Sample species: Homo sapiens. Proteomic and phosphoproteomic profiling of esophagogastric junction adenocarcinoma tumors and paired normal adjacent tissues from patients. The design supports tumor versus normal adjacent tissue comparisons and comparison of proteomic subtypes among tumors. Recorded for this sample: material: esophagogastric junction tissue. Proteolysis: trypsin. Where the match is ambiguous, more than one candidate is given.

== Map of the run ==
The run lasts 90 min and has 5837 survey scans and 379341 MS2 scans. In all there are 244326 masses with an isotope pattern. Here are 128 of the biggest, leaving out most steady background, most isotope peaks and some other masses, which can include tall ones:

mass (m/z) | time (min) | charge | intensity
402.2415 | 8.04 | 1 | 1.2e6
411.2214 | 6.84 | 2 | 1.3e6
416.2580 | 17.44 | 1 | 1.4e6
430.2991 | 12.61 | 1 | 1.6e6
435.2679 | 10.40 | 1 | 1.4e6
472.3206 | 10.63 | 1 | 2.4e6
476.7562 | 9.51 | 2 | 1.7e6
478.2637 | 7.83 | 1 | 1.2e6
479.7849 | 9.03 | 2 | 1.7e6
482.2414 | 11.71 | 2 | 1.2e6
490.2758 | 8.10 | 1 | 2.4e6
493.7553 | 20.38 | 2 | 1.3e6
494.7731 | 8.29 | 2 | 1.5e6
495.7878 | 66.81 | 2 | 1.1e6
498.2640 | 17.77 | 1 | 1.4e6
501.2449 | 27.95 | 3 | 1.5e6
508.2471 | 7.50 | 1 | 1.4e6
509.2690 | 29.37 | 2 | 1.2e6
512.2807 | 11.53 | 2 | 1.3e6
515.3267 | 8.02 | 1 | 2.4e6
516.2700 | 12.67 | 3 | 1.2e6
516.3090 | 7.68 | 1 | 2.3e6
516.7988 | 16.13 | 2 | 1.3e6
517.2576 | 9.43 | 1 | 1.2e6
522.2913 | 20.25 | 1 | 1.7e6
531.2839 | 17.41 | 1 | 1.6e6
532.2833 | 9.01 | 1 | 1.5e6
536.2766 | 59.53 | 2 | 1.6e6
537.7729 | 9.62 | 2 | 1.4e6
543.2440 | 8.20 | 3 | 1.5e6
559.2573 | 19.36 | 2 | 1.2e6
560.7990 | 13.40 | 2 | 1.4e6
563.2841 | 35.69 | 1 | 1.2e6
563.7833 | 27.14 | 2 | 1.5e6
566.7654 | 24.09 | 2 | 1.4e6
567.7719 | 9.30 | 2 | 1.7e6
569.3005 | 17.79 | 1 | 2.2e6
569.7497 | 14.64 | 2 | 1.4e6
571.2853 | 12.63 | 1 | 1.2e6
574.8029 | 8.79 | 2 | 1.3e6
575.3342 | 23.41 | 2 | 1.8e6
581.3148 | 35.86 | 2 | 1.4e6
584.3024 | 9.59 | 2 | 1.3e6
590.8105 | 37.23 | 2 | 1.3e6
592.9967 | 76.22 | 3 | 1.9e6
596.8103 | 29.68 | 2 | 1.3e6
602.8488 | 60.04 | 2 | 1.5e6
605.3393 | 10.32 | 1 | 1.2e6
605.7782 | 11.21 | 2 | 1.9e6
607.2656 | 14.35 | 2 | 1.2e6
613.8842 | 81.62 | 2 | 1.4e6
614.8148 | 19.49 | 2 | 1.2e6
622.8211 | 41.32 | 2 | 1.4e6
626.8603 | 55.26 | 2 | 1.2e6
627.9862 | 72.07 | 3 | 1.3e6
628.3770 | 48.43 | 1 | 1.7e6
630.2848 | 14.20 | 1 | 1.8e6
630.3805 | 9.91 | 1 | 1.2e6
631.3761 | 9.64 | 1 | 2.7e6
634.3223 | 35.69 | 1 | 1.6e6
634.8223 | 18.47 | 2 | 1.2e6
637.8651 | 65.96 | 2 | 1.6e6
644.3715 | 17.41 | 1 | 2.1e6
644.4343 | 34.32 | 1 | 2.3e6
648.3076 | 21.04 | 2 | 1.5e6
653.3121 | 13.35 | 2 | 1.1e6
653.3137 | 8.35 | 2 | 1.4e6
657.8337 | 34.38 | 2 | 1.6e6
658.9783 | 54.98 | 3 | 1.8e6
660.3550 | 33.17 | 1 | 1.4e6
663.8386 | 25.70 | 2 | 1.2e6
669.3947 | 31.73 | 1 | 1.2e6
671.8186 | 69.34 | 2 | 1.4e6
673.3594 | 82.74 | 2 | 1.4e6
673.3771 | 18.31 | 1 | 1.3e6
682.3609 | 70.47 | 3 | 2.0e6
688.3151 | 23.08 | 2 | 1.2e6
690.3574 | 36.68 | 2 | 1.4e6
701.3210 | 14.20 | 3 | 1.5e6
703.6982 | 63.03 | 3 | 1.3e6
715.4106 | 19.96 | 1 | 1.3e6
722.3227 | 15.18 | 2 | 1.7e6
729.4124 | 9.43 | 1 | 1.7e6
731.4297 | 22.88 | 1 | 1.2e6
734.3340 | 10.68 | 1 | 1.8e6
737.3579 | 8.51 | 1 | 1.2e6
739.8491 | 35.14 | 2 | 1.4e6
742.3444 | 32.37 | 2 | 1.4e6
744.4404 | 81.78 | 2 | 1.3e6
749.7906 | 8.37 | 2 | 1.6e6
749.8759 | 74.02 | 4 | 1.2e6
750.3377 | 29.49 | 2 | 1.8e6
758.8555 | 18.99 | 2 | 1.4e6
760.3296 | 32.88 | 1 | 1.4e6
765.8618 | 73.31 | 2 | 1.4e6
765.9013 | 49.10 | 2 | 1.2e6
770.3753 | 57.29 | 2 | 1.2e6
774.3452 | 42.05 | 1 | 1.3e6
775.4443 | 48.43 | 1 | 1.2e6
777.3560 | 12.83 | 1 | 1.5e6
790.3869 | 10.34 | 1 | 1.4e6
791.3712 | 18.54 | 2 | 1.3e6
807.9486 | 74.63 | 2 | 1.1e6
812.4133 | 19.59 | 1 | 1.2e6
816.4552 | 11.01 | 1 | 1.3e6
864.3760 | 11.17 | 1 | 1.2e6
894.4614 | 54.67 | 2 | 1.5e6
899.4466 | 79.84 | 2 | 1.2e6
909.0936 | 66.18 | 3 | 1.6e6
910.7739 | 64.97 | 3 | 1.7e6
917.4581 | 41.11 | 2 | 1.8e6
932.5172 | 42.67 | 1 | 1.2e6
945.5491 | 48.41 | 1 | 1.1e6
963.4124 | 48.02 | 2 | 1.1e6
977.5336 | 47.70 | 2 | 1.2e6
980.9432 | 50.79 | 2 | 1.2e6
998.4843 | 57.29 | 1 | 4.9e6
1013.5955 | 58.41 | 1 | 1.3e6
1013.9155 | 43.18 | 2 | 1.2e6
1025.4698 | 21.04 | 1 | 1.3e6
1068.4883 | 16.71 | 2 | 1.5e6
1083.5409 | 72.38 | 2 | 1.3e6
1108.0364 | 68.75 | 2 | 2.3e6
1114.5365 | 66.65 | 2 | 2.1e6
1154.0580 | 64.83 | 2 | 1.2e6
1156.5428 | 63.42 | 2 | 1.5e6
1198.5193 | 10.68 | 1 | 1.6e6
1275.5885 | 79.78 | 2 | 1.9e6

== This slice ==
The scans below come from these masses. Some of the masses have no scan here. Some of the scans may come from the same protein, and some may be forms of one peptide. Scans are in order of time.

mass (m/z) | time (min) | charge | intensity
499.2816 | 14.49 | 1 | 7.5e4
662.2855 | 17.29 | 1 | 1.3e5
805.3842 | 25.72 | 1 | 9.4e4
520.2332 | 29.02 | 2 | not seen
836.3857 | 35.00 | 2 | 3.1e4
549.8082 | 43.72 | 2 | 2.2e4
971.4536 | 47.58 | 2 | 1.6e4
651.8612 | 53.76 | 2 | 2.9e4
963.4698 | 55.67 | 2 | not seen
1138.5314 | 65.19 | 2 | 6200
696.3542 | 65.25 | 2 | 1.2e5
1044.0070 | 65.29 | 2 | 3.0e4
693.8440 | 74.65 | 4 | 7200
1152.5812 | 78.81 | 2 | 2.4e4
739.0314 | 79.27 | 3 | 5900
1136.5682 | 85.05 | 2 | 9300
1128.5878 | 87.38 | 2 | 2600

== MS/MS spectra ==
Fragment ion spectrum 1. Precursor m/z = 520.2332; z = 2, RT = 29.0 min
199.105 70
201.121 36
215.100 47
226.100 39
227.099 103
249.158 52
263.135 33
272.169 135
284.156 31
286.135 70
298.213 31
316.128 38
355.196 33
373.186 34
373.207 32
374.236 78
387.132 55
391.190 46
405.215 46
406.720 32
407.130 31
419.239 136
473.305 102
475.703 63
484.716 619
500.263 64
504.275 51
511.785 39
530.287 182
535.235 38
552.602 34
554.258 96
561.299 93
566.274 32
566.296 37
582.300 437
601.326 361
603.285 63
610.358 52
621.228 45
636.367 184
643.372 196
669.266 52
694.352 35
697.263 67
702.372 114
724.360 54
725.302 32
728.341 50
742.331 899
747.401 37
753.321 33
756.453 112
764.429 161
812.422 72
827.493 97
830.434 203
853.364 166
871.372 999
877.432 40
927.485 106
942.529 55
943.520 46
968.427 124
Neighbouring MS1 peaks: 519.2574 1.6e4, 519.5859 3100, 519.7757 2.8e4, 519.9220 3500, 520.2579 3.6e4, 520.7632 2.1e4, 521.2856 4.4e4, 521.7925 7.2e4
Top hit: APEC[Carbamidomethyl]YFPR
Estimated confidence: 99%
Other candidates: none
Marked peaks: internal-PE-CO = 199.11, internal-PE = 227.10, y2 = 272.17, internal-PEC[Carbamidomethyl] = 387.13, y3 = 419.24, y7²⁺ = 484.72, y4 = 582.30, b5 = 621.23, internal-PEC[Carbamidomethyl]YF = 697.26, y5-NH3 = 725.30, y5 = 742.33, y6-H2O = 853.36, y6 = 871.37, y7 = 968.43

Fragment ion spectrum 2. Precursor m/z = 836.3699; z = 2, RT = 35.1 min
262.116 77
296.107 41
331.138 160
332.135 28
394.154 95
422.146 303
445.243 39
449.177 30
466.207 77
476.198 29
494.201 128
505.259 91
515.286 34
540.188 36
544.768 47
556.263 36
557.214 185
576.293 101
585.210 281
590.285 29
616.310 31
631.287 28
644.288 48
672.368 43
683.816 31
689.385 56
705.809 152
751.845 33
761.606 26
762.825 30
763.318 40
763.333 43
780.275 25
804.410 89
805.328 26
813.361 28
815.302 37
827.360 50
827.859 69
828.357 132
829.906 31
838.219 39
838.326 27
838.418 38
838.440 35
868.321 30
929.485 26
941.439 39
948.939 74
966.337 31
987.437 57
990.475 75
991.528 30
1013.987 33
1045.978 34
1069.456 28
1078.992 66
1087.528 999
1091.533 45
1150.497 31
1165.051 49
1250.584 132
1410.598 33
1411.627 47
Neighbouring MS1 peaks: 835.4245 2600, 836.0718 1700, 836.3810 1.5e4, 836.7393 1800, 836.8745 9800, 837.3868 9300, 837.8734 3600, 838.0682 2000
Top hit: FNC[Carbamidomethyl]YPDADLATEQK
Estimated confidence: 99%
Other candidates: none
Marked peaks: b2 = 262.12, a3 = 394.15, b3 = 422.15, y4 = 505.26, a4 = 557.21, y5 = 576.29, b4 = 585.21, y6-NH3 = 672.37, y6 = 689.39, y12²⁺ = 705.81, y13²⁺ = 762.83, y13²⁺ 13C = 763.33, b6-NH3 = 780.28, y7 = 804.41, precursor-H2O²⁺ = 827.36, precursor-NH3²⁺ = 827.86, precursor-NH3²⁺ 13C = 828.36, b7 = 868.32, b8-NH3 = 966.34, y9 = 990.48, y10 = 1087.53, y11 = 1250.58, y12 = 1410.60

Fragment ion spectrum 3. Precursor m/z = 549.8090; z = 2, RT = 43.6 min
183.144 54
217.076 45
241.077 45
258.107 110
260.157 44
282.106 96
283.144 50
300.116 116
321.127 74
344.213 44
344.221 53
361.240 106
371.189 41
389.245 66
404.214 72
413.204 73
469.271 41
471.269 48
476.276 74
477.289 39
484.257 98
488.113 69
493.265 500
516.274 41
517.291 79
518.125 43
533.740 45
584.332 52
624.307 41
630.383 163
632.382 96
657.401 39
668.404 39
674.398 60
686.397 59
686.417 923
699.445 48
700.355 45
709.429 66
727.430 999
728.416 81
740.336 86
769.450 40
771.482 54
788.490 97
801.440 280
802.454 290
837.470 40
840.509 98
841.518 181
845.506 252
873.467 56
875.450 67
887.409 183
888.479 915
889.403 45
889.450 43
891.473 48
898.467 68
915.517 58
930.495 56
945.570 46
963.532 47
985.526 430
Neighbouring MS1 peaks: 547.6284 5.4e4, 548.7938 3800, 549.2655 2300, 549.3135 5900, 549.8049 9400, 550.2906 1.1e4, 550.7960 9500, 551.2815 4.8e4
Top hit: LPSDPISTLR
Estimated confidence: 99%
Other candidates: none
Marked peaks: internal-PSD-H2O = 282.11, internal-PSD = 300.12, y3 = 389.25, b4 = 413.20, y4 = 476.28, y9-H2O²⁺ = 484.26, y9²⁺ = 493.27, y6-H2O = 668.40, y6 = 686.42, y7 = 801.44, y8 = 888.48, y9 = 985.53

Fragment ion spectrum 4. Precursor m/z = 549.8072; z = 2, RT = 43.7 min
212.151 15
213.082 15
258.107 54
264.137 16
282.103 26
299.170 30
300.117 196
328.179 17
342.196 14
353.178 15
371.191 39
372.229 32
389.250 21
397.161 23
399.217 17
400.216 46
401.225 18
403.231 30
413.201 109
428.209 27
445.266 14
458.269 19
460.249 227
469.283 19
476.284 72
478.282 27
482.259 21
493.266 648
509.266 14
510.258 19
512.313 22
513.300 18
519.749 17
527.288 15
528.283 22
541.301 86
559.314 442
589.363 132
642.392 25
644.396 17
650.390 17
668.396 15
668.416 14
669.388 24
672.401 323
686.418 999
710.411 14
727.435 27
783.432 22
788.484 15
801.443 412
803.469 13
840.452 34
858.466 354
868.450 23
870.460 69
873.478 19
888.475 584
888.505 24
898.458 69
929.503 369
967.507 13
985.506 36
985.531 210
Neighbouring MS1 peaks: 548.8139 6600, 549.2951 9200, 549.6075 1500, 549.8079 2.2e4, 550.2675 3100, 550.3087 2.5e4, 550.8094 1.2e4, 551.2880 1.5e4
The same precursor as scan 3 and at about the same time. The peaks in common include that scan's b4, y3, y4, y6, y7, y8, y9 and y9²⁺.
Top hit: LPSDPISTLR
Estimated confidence: 99%
Other candidates: none
Marked peaks: internal-PSD = 300.12, y3 = 389.25, y7²⁺ = 401.23, b4 = 413.20, y4-H2O = 458.27, y4 = 476.28, a5 = 482.26, y9²⁺ = 493.27, b5 = 510.26, precursor-NH3²⁺ = 541.30, y5 = 589.36, y6-NH3 = 669.39, y6 = 686.42, y7-H2O = 783.43, y7 = 801.44, y8-H2O = 870.46, y8 = 888.48, y9-H2O = 967.51, y9 = 985.53
Probable second peptide in the scan: GLAGEIVGEVR, charge 2, m/z 550.31; its peaks: b4 = 299.17, y3 = 403.23, y4 = 460.25, y5 = 559.31, y6 = 672.40, y8 = 858.47, y9 = 929.50

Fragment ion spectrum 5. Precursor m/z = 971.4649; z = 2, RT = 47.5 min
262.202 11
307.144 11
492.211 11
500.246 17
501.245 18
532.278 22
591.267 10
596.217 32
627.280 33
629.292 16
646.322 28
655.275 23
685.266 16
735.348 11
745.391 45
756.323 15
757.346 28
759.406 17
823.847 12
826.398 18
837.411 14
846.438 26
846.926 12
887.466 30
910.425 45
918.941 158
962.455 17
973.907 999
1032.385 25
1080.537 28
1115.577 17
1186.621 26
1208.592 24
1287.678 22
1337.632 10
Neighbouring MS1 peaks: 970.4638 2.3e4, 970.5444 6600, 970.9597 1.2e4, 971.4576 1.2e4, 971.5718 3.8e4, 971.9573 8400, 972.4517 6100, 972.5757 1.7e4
Top hit: YSSM[Oxidation]GITADLQLNTANAR
Estimated confidence: 90%
Other candidates: none
Marked peaks: y5 = 532.28, a6 = 627.28, y6-NH3 = 629.29, y6 = 646.32, b6 = 655.28, b7 = 756.32, y7 = 759.41, y16-H2O²⁺ = 837.41, y16²⁺ = 846.44, y8 = 887.47, precursor-H2O²⁺ = 962.46, y10 = 1115.58, y11 = 1186.62, y12 = 1287.68

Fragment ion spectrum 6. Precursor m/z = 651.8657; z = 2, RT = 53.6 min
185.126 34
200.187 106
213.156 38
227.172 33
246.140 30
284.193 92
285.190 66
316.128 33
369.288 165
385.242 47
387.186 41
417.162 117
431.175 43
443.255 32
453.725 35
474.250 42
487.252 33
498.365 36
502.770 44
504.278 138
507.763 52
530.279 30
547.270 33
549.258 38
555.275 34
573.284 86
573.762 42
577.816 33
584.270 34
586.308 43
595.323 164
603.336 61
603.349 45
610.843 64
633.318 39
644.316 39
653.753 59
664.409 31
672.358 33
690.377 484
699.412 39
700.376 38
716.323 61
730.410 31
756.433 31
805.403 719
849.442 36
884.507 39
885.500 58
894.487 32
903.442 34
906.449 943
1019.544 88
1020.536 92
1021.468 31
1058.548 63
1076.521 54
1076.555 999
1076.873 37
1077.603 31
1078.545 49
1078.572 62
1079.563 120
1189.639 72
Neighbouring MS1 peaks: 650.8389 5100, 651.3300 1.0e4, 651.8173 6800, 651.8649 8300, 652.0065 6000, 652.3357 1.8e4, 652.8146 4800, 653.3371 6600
Top hit: ILGLTDSVTEVR
Estimated confidence: 99%
Other candidates: none
Marked peaks: b2 = 227.17, b3 = 284.19, internal-LGLT = 385.24, internal-GLTD = 387.19, y8²⁺ = 453.73, y4-NH3 = 487.25, y4 = 504.28, y10-NH3²⁺ = 530.28, y11²⁺ = 595.32, y5 = 603.35, y6-H2O = 672.36, y6 = 690.38, b7 = 700.38, y7 = 805.40, y8 = 906.45, y9 = 1019.54, y10-H2O = 1058.55, y10 = 1076.56, y11 = 1189.64

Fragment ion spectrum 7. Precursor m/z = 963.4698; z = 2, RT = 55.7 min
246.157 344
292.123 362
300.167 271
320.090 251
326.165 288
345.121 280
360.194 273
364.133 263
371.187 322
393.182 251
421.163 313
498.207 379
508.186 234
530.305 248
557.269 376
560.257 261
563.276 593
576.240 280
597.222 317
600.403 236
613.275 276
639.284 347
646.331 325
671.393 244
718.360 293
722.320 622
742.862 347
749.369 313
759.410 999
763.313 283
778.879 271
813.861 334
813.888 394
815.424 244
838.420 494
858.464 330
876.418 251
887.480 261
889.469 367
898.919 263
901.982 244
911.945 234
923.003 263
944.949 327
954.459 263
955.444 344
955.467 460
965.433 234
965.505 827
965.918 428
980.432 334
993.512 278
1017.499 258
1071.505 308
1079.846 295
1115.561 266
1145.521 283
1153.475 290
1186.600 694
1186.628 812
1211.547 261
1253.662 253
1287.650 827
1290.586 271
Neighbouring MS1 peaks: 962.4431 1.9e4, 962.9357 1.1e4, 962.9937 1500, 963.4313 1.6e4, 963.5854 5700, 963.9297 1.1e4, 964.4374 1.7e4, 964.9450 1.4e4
Compared with scan 5, this peptide measures about 15.99 Da lighter. Recurring here: that scan's y6, y7, y8, y10, y11 and y12. Moved by the same mass: scan 5's b6 to 639.28.
Top hit: YSSMGITADLQLNTANAR
Estimated confidence: 98%
Other candidates: none
Marked peaks: y2 = 246.16, y3 = 360.19, b5-H2O = 508.19, b6 = 639.28, y6 = 646.33, b7-H2O = 722.32, y7 = 759.41, y16²⁺ = 838.42, y8 = 887.48, precursor-H2O²⁺ = 954.46, y10 = 1115.56, y11 = 1186.63, y12 = 1287.65

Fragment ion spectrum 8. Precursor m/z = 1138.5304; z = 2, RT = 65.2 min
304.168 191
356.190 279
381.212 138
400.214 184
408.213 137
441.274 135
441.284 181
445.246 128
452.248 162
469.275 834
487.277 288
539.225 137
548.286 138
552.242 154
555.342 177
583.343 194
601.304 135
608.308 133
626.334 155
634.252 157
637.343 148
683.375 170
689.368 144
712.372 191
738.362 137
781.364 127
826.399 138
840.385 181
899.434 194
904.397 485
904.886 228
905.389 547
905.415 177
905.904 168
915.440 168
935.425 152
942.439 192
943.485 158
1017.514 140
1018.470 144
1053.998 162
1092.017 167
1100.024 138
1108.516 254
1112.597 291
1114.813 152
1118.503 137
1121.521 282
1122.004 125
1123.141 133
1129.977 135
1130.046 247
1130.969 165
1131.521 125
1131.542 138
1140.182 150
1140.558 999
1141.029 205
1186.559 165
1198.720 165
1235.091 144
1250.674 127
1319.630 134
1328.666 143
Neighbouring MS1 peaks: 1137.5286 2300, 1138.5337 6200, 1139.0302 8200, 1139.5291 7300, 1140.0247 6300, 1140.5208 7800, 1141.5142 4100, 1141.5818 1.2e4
Top hit: VAANIPYDVQYTDIDYMER
Estimated confidence: 25%
Other candidates: none
Marked peaks: b4 = 356.19, a5 = 441.28, b5-NH3 = 452.25, b5 = 469.28, b7-NH3 = 712.37, b8-H2O = 826.40, y14²⁺ = 904.40, b9 = 943.49

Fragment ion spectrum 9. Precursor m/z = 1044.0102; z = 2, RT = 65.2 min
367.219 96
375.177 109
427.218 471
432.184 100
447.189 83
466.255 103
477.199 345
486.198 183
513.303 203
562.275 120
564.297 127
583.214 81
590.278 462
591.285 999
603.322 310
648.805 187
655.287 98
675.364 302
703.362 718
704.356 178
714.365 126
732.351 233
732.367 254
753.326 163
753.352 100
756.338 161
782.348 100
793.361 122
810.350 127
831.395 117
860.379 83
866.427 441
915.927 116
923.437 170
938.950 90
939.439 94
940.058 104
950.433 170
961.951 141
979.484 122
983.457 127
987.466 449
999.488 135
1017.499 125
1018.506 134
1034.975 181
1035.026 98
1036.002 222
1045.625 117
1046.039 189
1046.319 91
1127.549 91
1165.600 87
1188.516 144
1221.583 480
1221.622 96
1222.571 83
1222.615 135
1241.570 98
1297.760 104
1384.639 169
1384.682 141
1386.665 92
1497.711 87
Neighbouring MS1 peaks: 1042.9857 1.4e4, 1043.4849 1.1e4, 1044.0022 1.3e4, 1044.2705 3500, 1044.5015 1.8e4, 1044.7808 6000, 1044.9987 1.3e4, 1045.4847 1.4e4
Top hit: LPSEYIYGFGEVEHTAFK
Estimated confidence: 99%
Other candidates: none
Marked peaks: b4 = 427.22, internal-PSEY = 477.20, b5 = 590.28, y5 = 603.32, a6 = 675.36, b6 = 703.36, y6-H2O = 714.37, y6 = 732.37, b7 = 866.43, b8 = 923.44, y16²⁺ = 938.95, b17-H2O²⁺ = 961.95, y17²⁺ = 987.47, y9-H2O = 999.49, y9 = 1017.50, y9 13C = 1018.51, b10 = 1127.55, y11 = 1221.58, y12 = 1384.64, y13 = 1497.71

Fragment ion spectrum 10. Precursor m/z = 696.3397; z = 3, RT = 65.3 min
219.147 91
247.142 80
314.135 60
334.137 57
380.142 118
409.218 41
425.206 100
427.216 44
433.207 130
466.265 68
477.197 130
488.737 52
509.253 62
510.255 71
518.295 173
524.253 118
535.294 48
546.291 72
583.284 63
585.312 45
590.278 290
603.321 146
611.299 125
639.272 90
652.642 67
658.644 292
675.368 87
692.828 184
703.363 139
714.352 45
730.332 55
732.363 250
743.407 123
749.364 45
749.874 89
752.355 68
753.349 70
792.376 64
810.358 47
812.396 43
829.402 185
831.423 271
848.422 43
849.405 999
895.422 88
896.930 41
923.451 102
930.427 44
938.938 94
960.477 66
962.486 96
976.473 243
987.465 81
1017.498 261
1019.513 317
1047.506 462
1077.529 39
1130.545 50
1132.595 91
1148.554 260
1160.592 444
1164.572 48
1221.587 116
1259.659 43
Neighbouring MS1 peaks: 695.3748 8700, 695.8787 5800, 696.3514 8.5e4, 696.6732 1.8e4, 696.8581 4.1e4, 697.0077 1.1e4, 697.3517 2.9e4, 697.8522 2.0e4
Same neutral mass as scan 9, at another charge and at about the same time. Shared peaks include scan 9's b6, b8, y5, y6, y9, y11, y16²⁺ and y17²⁺.
Top hit: LPSEYIYGFGEVEHTAFK
Estimated confidence: 99%
Other candidates: none
Marked peaks: internal-PSE = 314.14, internal-FGE = 334.14, internal-SEY = 380.14, b4 = 427.22, internal-FGEV = 433.21, y4 = 466.27, internal-PSEY = 477.20, y9²⁺ = 509.25, y5-H2O = 585.31, b5 = 590.28, y5 = 603.32, y11²⁺ = 611.30, y17³⁺ = 658.64, a6 = 675.37, y12²⁺ = 692.83, b6 = 703.36, y6-H2O = 714.35, y6 = 732.36, y13²⁺ = 749.36, y7 = 831.42, b7-H2O = 848.42, y15²⁺ = 895.42, b8 = 923.45, y16-NH3²⁺ = 930.43, y16²⁺ = 938.94, y8 = 960.48, y17²⁺ = 987.47, y9 = 1017.50, y10 = 1164.57, y11 = 1221.59

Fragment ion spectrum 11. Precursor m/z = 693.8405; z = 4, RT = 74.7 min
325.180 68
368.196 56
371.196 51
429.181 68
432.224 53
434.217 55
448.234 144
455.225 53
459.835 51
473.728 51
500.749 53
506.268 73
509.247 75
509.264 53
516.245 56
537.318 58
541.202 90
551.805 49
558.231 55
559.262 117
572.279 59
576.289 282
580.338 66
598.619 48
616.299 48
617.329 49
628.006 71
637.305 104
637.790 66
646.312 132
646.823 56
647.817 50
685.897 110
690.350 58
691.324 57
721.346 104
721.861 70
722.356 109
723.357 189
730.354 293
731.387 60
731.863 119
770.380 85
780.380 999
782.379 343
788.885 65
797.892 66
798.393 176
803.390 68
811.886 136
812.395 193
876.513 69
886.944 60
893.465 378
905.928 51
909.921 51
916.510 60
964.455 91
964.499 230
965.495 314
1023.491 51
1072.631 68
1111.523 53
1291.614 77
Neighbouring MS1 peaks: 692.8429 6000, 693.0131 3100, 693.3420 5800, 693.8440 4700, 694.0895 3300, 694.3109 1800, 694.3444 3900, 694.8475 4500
Top hit: QYHEVIGHPVMPAYWALGFQLC[Carbamidomethyl]R
Estimated confidence: 99%
Other candidates: none
Marked peaks: b3 = 429.18, y3 = 448.23, b8-H2O²⁺ = 473.73, b4-NH3 = 541.20, b4 = 558.23, y4-NH3 = 559.26, b10-NH3²⁺ = 572.28, y4 = 576.29, b11-H2O²⁺ = 637.31, b11-NH3²⁺ = 637.79, b11²⁺ = 646.31, b13-H2O²⁺ = 721.35, y5 = 723.36, b13²⁺ = 730.35, b6 = 770.38, y6 = 780.38, b14-NH3²⁺ = 803.39, b14²⁺ = 811.89, b14²⁺ 13C = 812.40, y7 = 893.47, b8 = 964.46, y8 = 964.50, b11 = 1291.61

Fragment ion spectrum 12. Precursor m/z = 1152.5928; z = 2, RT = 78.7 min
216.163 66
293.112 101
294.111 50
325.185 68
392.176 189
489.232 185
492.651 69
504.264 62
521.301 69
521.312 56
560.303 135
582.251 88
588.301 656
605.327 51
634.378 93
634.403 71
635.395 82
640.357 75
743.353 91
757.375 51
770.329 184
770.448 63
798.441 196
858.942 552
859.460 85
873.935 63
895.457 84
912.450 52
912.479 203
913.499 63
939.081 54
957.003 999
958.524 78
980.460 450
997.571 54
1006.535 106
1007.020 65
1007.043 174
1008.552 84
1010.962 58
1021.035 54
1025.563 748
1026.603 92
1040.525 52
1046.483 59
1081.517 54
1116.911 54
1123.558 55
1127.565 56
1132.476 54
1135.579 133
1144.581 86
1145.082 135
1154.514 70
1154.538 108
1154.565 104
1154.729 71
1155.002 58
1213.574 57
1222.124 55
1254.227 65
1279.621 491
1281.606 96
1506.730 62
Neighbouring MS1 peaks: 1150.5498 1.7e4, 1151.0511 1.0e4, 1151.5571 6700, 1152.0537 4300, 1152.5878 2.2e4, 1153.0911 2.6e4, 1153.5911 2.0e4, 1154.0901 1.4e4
Top hit: YEVPVPLNIPTTPISTYEDR
Estimated confidence: 99%
Other candidates: none
Marked peaks: b2 = 293.11, internal-PLN = 325.19, b3 = 392.18, b4 = 489.23, a5 = 560.30, y4 = 582.25, b5 = 588.30, y6 = 770.33, a7 = 770.45, b7 = 798.44, y15²⁺ = 858.94, b8-NH3 = 895.46, b8 = 912.48, y17²⁺ = 957.00, y8 = 980.46, a9 = 997.57, y18²⁺ = 1006.54, y18²⁺ 13C = 1007.04, b9 = 1025.56, y9 = 1081.52, y11 = 1279.62, y13 = 1506.73

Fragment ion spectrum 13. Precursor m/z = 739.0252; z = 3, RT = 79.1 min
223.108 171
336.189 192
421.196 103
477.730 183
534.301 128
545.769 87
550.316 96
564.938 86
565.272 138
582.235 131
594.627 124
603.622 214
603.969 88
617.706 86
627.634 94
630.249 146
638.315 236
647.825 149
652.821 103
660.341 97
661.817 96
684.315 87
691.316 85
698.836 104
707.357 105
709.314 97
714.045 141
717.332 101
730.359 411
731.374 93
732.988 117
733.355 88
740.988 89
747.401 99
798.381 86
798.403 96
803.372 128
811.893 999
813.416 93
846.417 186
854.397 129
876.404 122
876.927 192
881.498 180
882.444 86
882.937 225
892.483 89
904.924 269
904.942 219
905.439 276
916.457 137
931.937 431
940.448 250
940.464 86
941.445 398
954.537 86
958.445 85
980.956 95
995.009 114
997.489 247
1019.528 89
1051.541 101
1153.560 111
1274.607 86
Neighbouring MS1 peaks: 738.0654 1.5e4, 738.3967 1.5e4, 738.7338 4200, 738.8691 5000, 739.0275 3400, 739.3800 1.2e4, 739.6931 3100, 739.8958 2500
Relative to scan 11, this peptide measures about 557.28 Da lighter. The peaks in common include scan 11's b13²⁺ and b14²⁺. Shifted by that mass: that scan's y6 to 223.11 (y2 here), y7 to 336.19 (y3 here).
Top hit: QYHEVIGHPVMPAYWALGF
Estimated confidence: 75%
Other candidates: none
Marked peaks: y2 = 223.11, y3 = 336.19, b13²⁺ = 730.36, precursor-NH3³⁺ = 733.36, b14-NH3²⁺ = 803.37, b14²⁺ = 811.89, b15²⁺ = 904.92, b16-NH3²⁺ = 931.94, b16²⁺ = 940.45, b11-NH3 = 1274.61

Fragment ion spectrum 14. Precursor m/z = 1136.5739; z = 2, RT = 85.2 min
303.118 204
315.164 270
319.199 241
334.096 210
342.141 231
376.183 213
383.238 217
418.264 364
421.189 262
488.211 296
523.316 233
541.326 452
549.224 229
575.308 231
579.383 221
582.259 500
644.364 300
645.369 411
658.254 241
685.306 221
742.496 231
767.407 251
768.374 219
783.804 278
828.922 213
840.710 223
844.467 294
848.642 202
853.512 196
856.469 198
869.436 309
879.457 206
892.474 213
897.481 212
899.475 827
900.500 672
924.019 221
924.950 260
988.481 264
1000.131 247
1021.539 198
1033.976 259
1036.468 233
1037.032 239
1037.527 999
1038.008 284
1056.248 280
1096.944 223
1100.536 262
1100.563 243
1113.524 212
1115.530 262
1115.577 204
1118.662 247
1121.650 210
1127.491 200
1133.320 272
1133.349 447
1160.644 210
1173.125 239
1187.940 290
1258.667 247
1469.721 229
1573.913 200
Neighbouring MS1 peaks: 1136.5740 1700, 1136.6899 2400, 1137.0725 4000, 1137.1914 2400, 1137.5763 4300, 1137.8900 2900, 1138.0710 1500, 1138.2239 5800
Top hit: TVGGILDFYM[Oxidation]FLGPTPEVATK
Estimated confidence: 90%
Other candidates: none
Marked peaks: b4 = 315.16, y3 = 319.20, y4 = 418.26, b6-H2O = 523.32, b6 = 541.33, y6 = 644.36, y9 = 899.48, b10 = 1113.52, y13 = 1469.72

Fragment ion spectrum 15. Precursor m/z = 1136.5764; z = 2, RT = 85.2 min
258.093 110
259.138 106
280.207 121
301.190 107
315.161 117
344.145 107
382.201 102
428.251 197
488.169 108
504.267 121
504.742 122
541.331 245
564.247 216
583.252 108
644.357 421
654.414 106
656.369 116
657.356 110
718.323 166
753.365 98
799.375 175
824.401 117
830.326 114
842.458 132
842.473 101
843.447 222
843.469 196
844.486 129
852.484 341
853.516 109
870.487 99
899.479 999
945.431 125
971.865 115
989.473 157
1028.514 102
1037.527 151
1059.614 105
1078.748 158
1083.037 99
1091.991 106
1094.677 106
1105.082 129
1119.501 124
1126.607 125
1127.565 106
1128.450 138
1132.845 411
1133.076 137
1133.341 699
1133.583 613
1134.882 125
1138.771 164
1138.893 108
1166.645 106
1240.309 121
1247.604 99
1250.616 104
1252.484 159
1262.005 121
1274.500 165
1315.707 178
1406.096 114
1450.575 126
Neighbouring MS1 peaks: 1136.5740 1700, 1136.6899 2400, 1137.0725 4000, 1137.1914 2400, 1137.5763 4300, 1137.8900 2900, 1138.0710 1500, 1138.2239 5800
The same precursor as scan 14 and at about the same time. Recurring here: scan 14's b4, b6, y6 and y9.
Top hit: TVGGILDFYM[Oxidation]FLGPTPEVATK
Estimated confidence: 90%
Other candidates: none
Marked peaks: y3-H2O = 301.19, b4 = 315.16, b5 = 428.25, b6 = 541.33, y6 = 644.36, y8 = 842.46, y9 = 899.48, precursor-H2O²⁺ = 1127.57

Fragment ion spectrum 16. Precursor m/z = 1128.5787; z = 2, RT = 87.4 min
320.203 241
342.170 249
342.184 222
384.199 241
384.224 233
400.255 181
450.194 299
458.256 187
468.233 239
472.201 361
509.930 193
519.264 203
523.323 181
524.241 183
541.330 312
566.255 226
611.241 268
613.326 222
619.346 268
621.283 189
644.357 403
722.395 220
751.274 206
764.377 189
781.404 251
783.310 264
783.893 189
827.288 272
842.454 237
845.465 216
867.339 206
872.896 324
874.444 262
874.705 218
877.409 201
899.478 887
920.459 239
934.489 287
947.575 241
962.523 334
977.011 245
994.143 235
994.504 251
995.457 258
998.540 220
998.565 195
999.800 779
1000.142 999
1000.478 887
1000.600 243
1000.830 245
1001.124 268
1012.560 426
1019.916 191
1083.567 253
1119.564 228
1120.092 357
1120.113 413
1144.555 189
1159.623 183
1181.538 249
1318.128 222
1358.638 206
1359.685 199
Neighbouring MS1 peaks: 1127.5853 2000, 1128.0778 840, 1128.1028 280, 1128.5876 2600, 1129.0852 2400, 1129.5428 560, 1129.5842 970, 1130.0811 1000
Against scan 14, the neutral mass is about 15.99 Da lighter. The peaks in common include scan 14's b6, y6 and y9.
Top hit: TVGGILDFYMFLGPTPEVATK
Estimated confidence: 90%
Other candidates: none
Marked peaks: y4-H2O = 400.26, b6-H2O = 523.32, b6 = 541.33, y6 = 644.36, y8 = 842.45, y9 = 899.48, y10 = 1012.56, precursor-H2O²⁺ = 1119.56, y11 = 1159.62

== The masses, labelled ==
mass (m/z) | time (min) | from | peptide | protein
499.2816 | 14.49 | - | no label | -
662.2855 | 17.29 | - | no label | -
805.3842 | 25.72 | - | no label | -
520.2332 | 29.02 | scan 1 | APEC[Carbamidomethyl]YFPR | SI
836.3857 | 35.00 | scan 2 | FNC[Carbamidomethyl]YPDADLATEQK | SI
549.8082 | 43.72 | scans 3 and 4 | LPSDPISTLR | SI
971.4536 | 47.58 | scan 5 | YSSM[Oxidation]GITADLQLNTANAR | SI
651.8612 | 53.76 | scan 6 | ILGLTDSVTEVR | SI
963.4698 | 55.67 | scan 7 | YSSMGITADLQLNTANAR | SI
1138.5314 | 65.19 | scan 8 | VAANIPYDVQYTDIDYMER (only a guess) | SI, if the peptide is right
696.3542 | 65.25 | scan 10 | LPSEYIYGFGEVEHTAFK | SI
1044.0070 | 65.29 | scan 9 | LPSEYIYGFGEVEHTAFK | SI
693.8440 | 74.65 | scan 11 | QYHEVIGHPVMPAYWALGFQLC[Carbamidomethyl]R | SI
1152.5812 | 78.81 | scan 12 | YEVPVPLNIPTTPISTYEDR | SI
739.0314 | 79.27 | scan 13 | QYHEVIGHPVMPAYWALGF (uncertain) | SI, if the peptide is right
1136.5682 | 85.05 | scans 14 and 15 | TVGGILDFYM[Oxidation]FLGPTPEVATK | SI
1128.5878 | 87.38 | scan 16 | TVGGILDFYMFLGPTPEVATK | SI

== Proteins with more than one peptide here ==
- Scans 1, 2, 3, 4, 5, 6, 7, 9, 10, 11, 12, 14, 15 and 16: 9 peptides of Sucrase-isomaltase, intestinal (SI, P14410). These scans cover residues 880-891, 941-954, 971-978, 990-1007, 1010-1019, 1042-1061, 1106-1123 and 1187-1230 of its 1827 residues. Scans 8 and 13 may belong here too.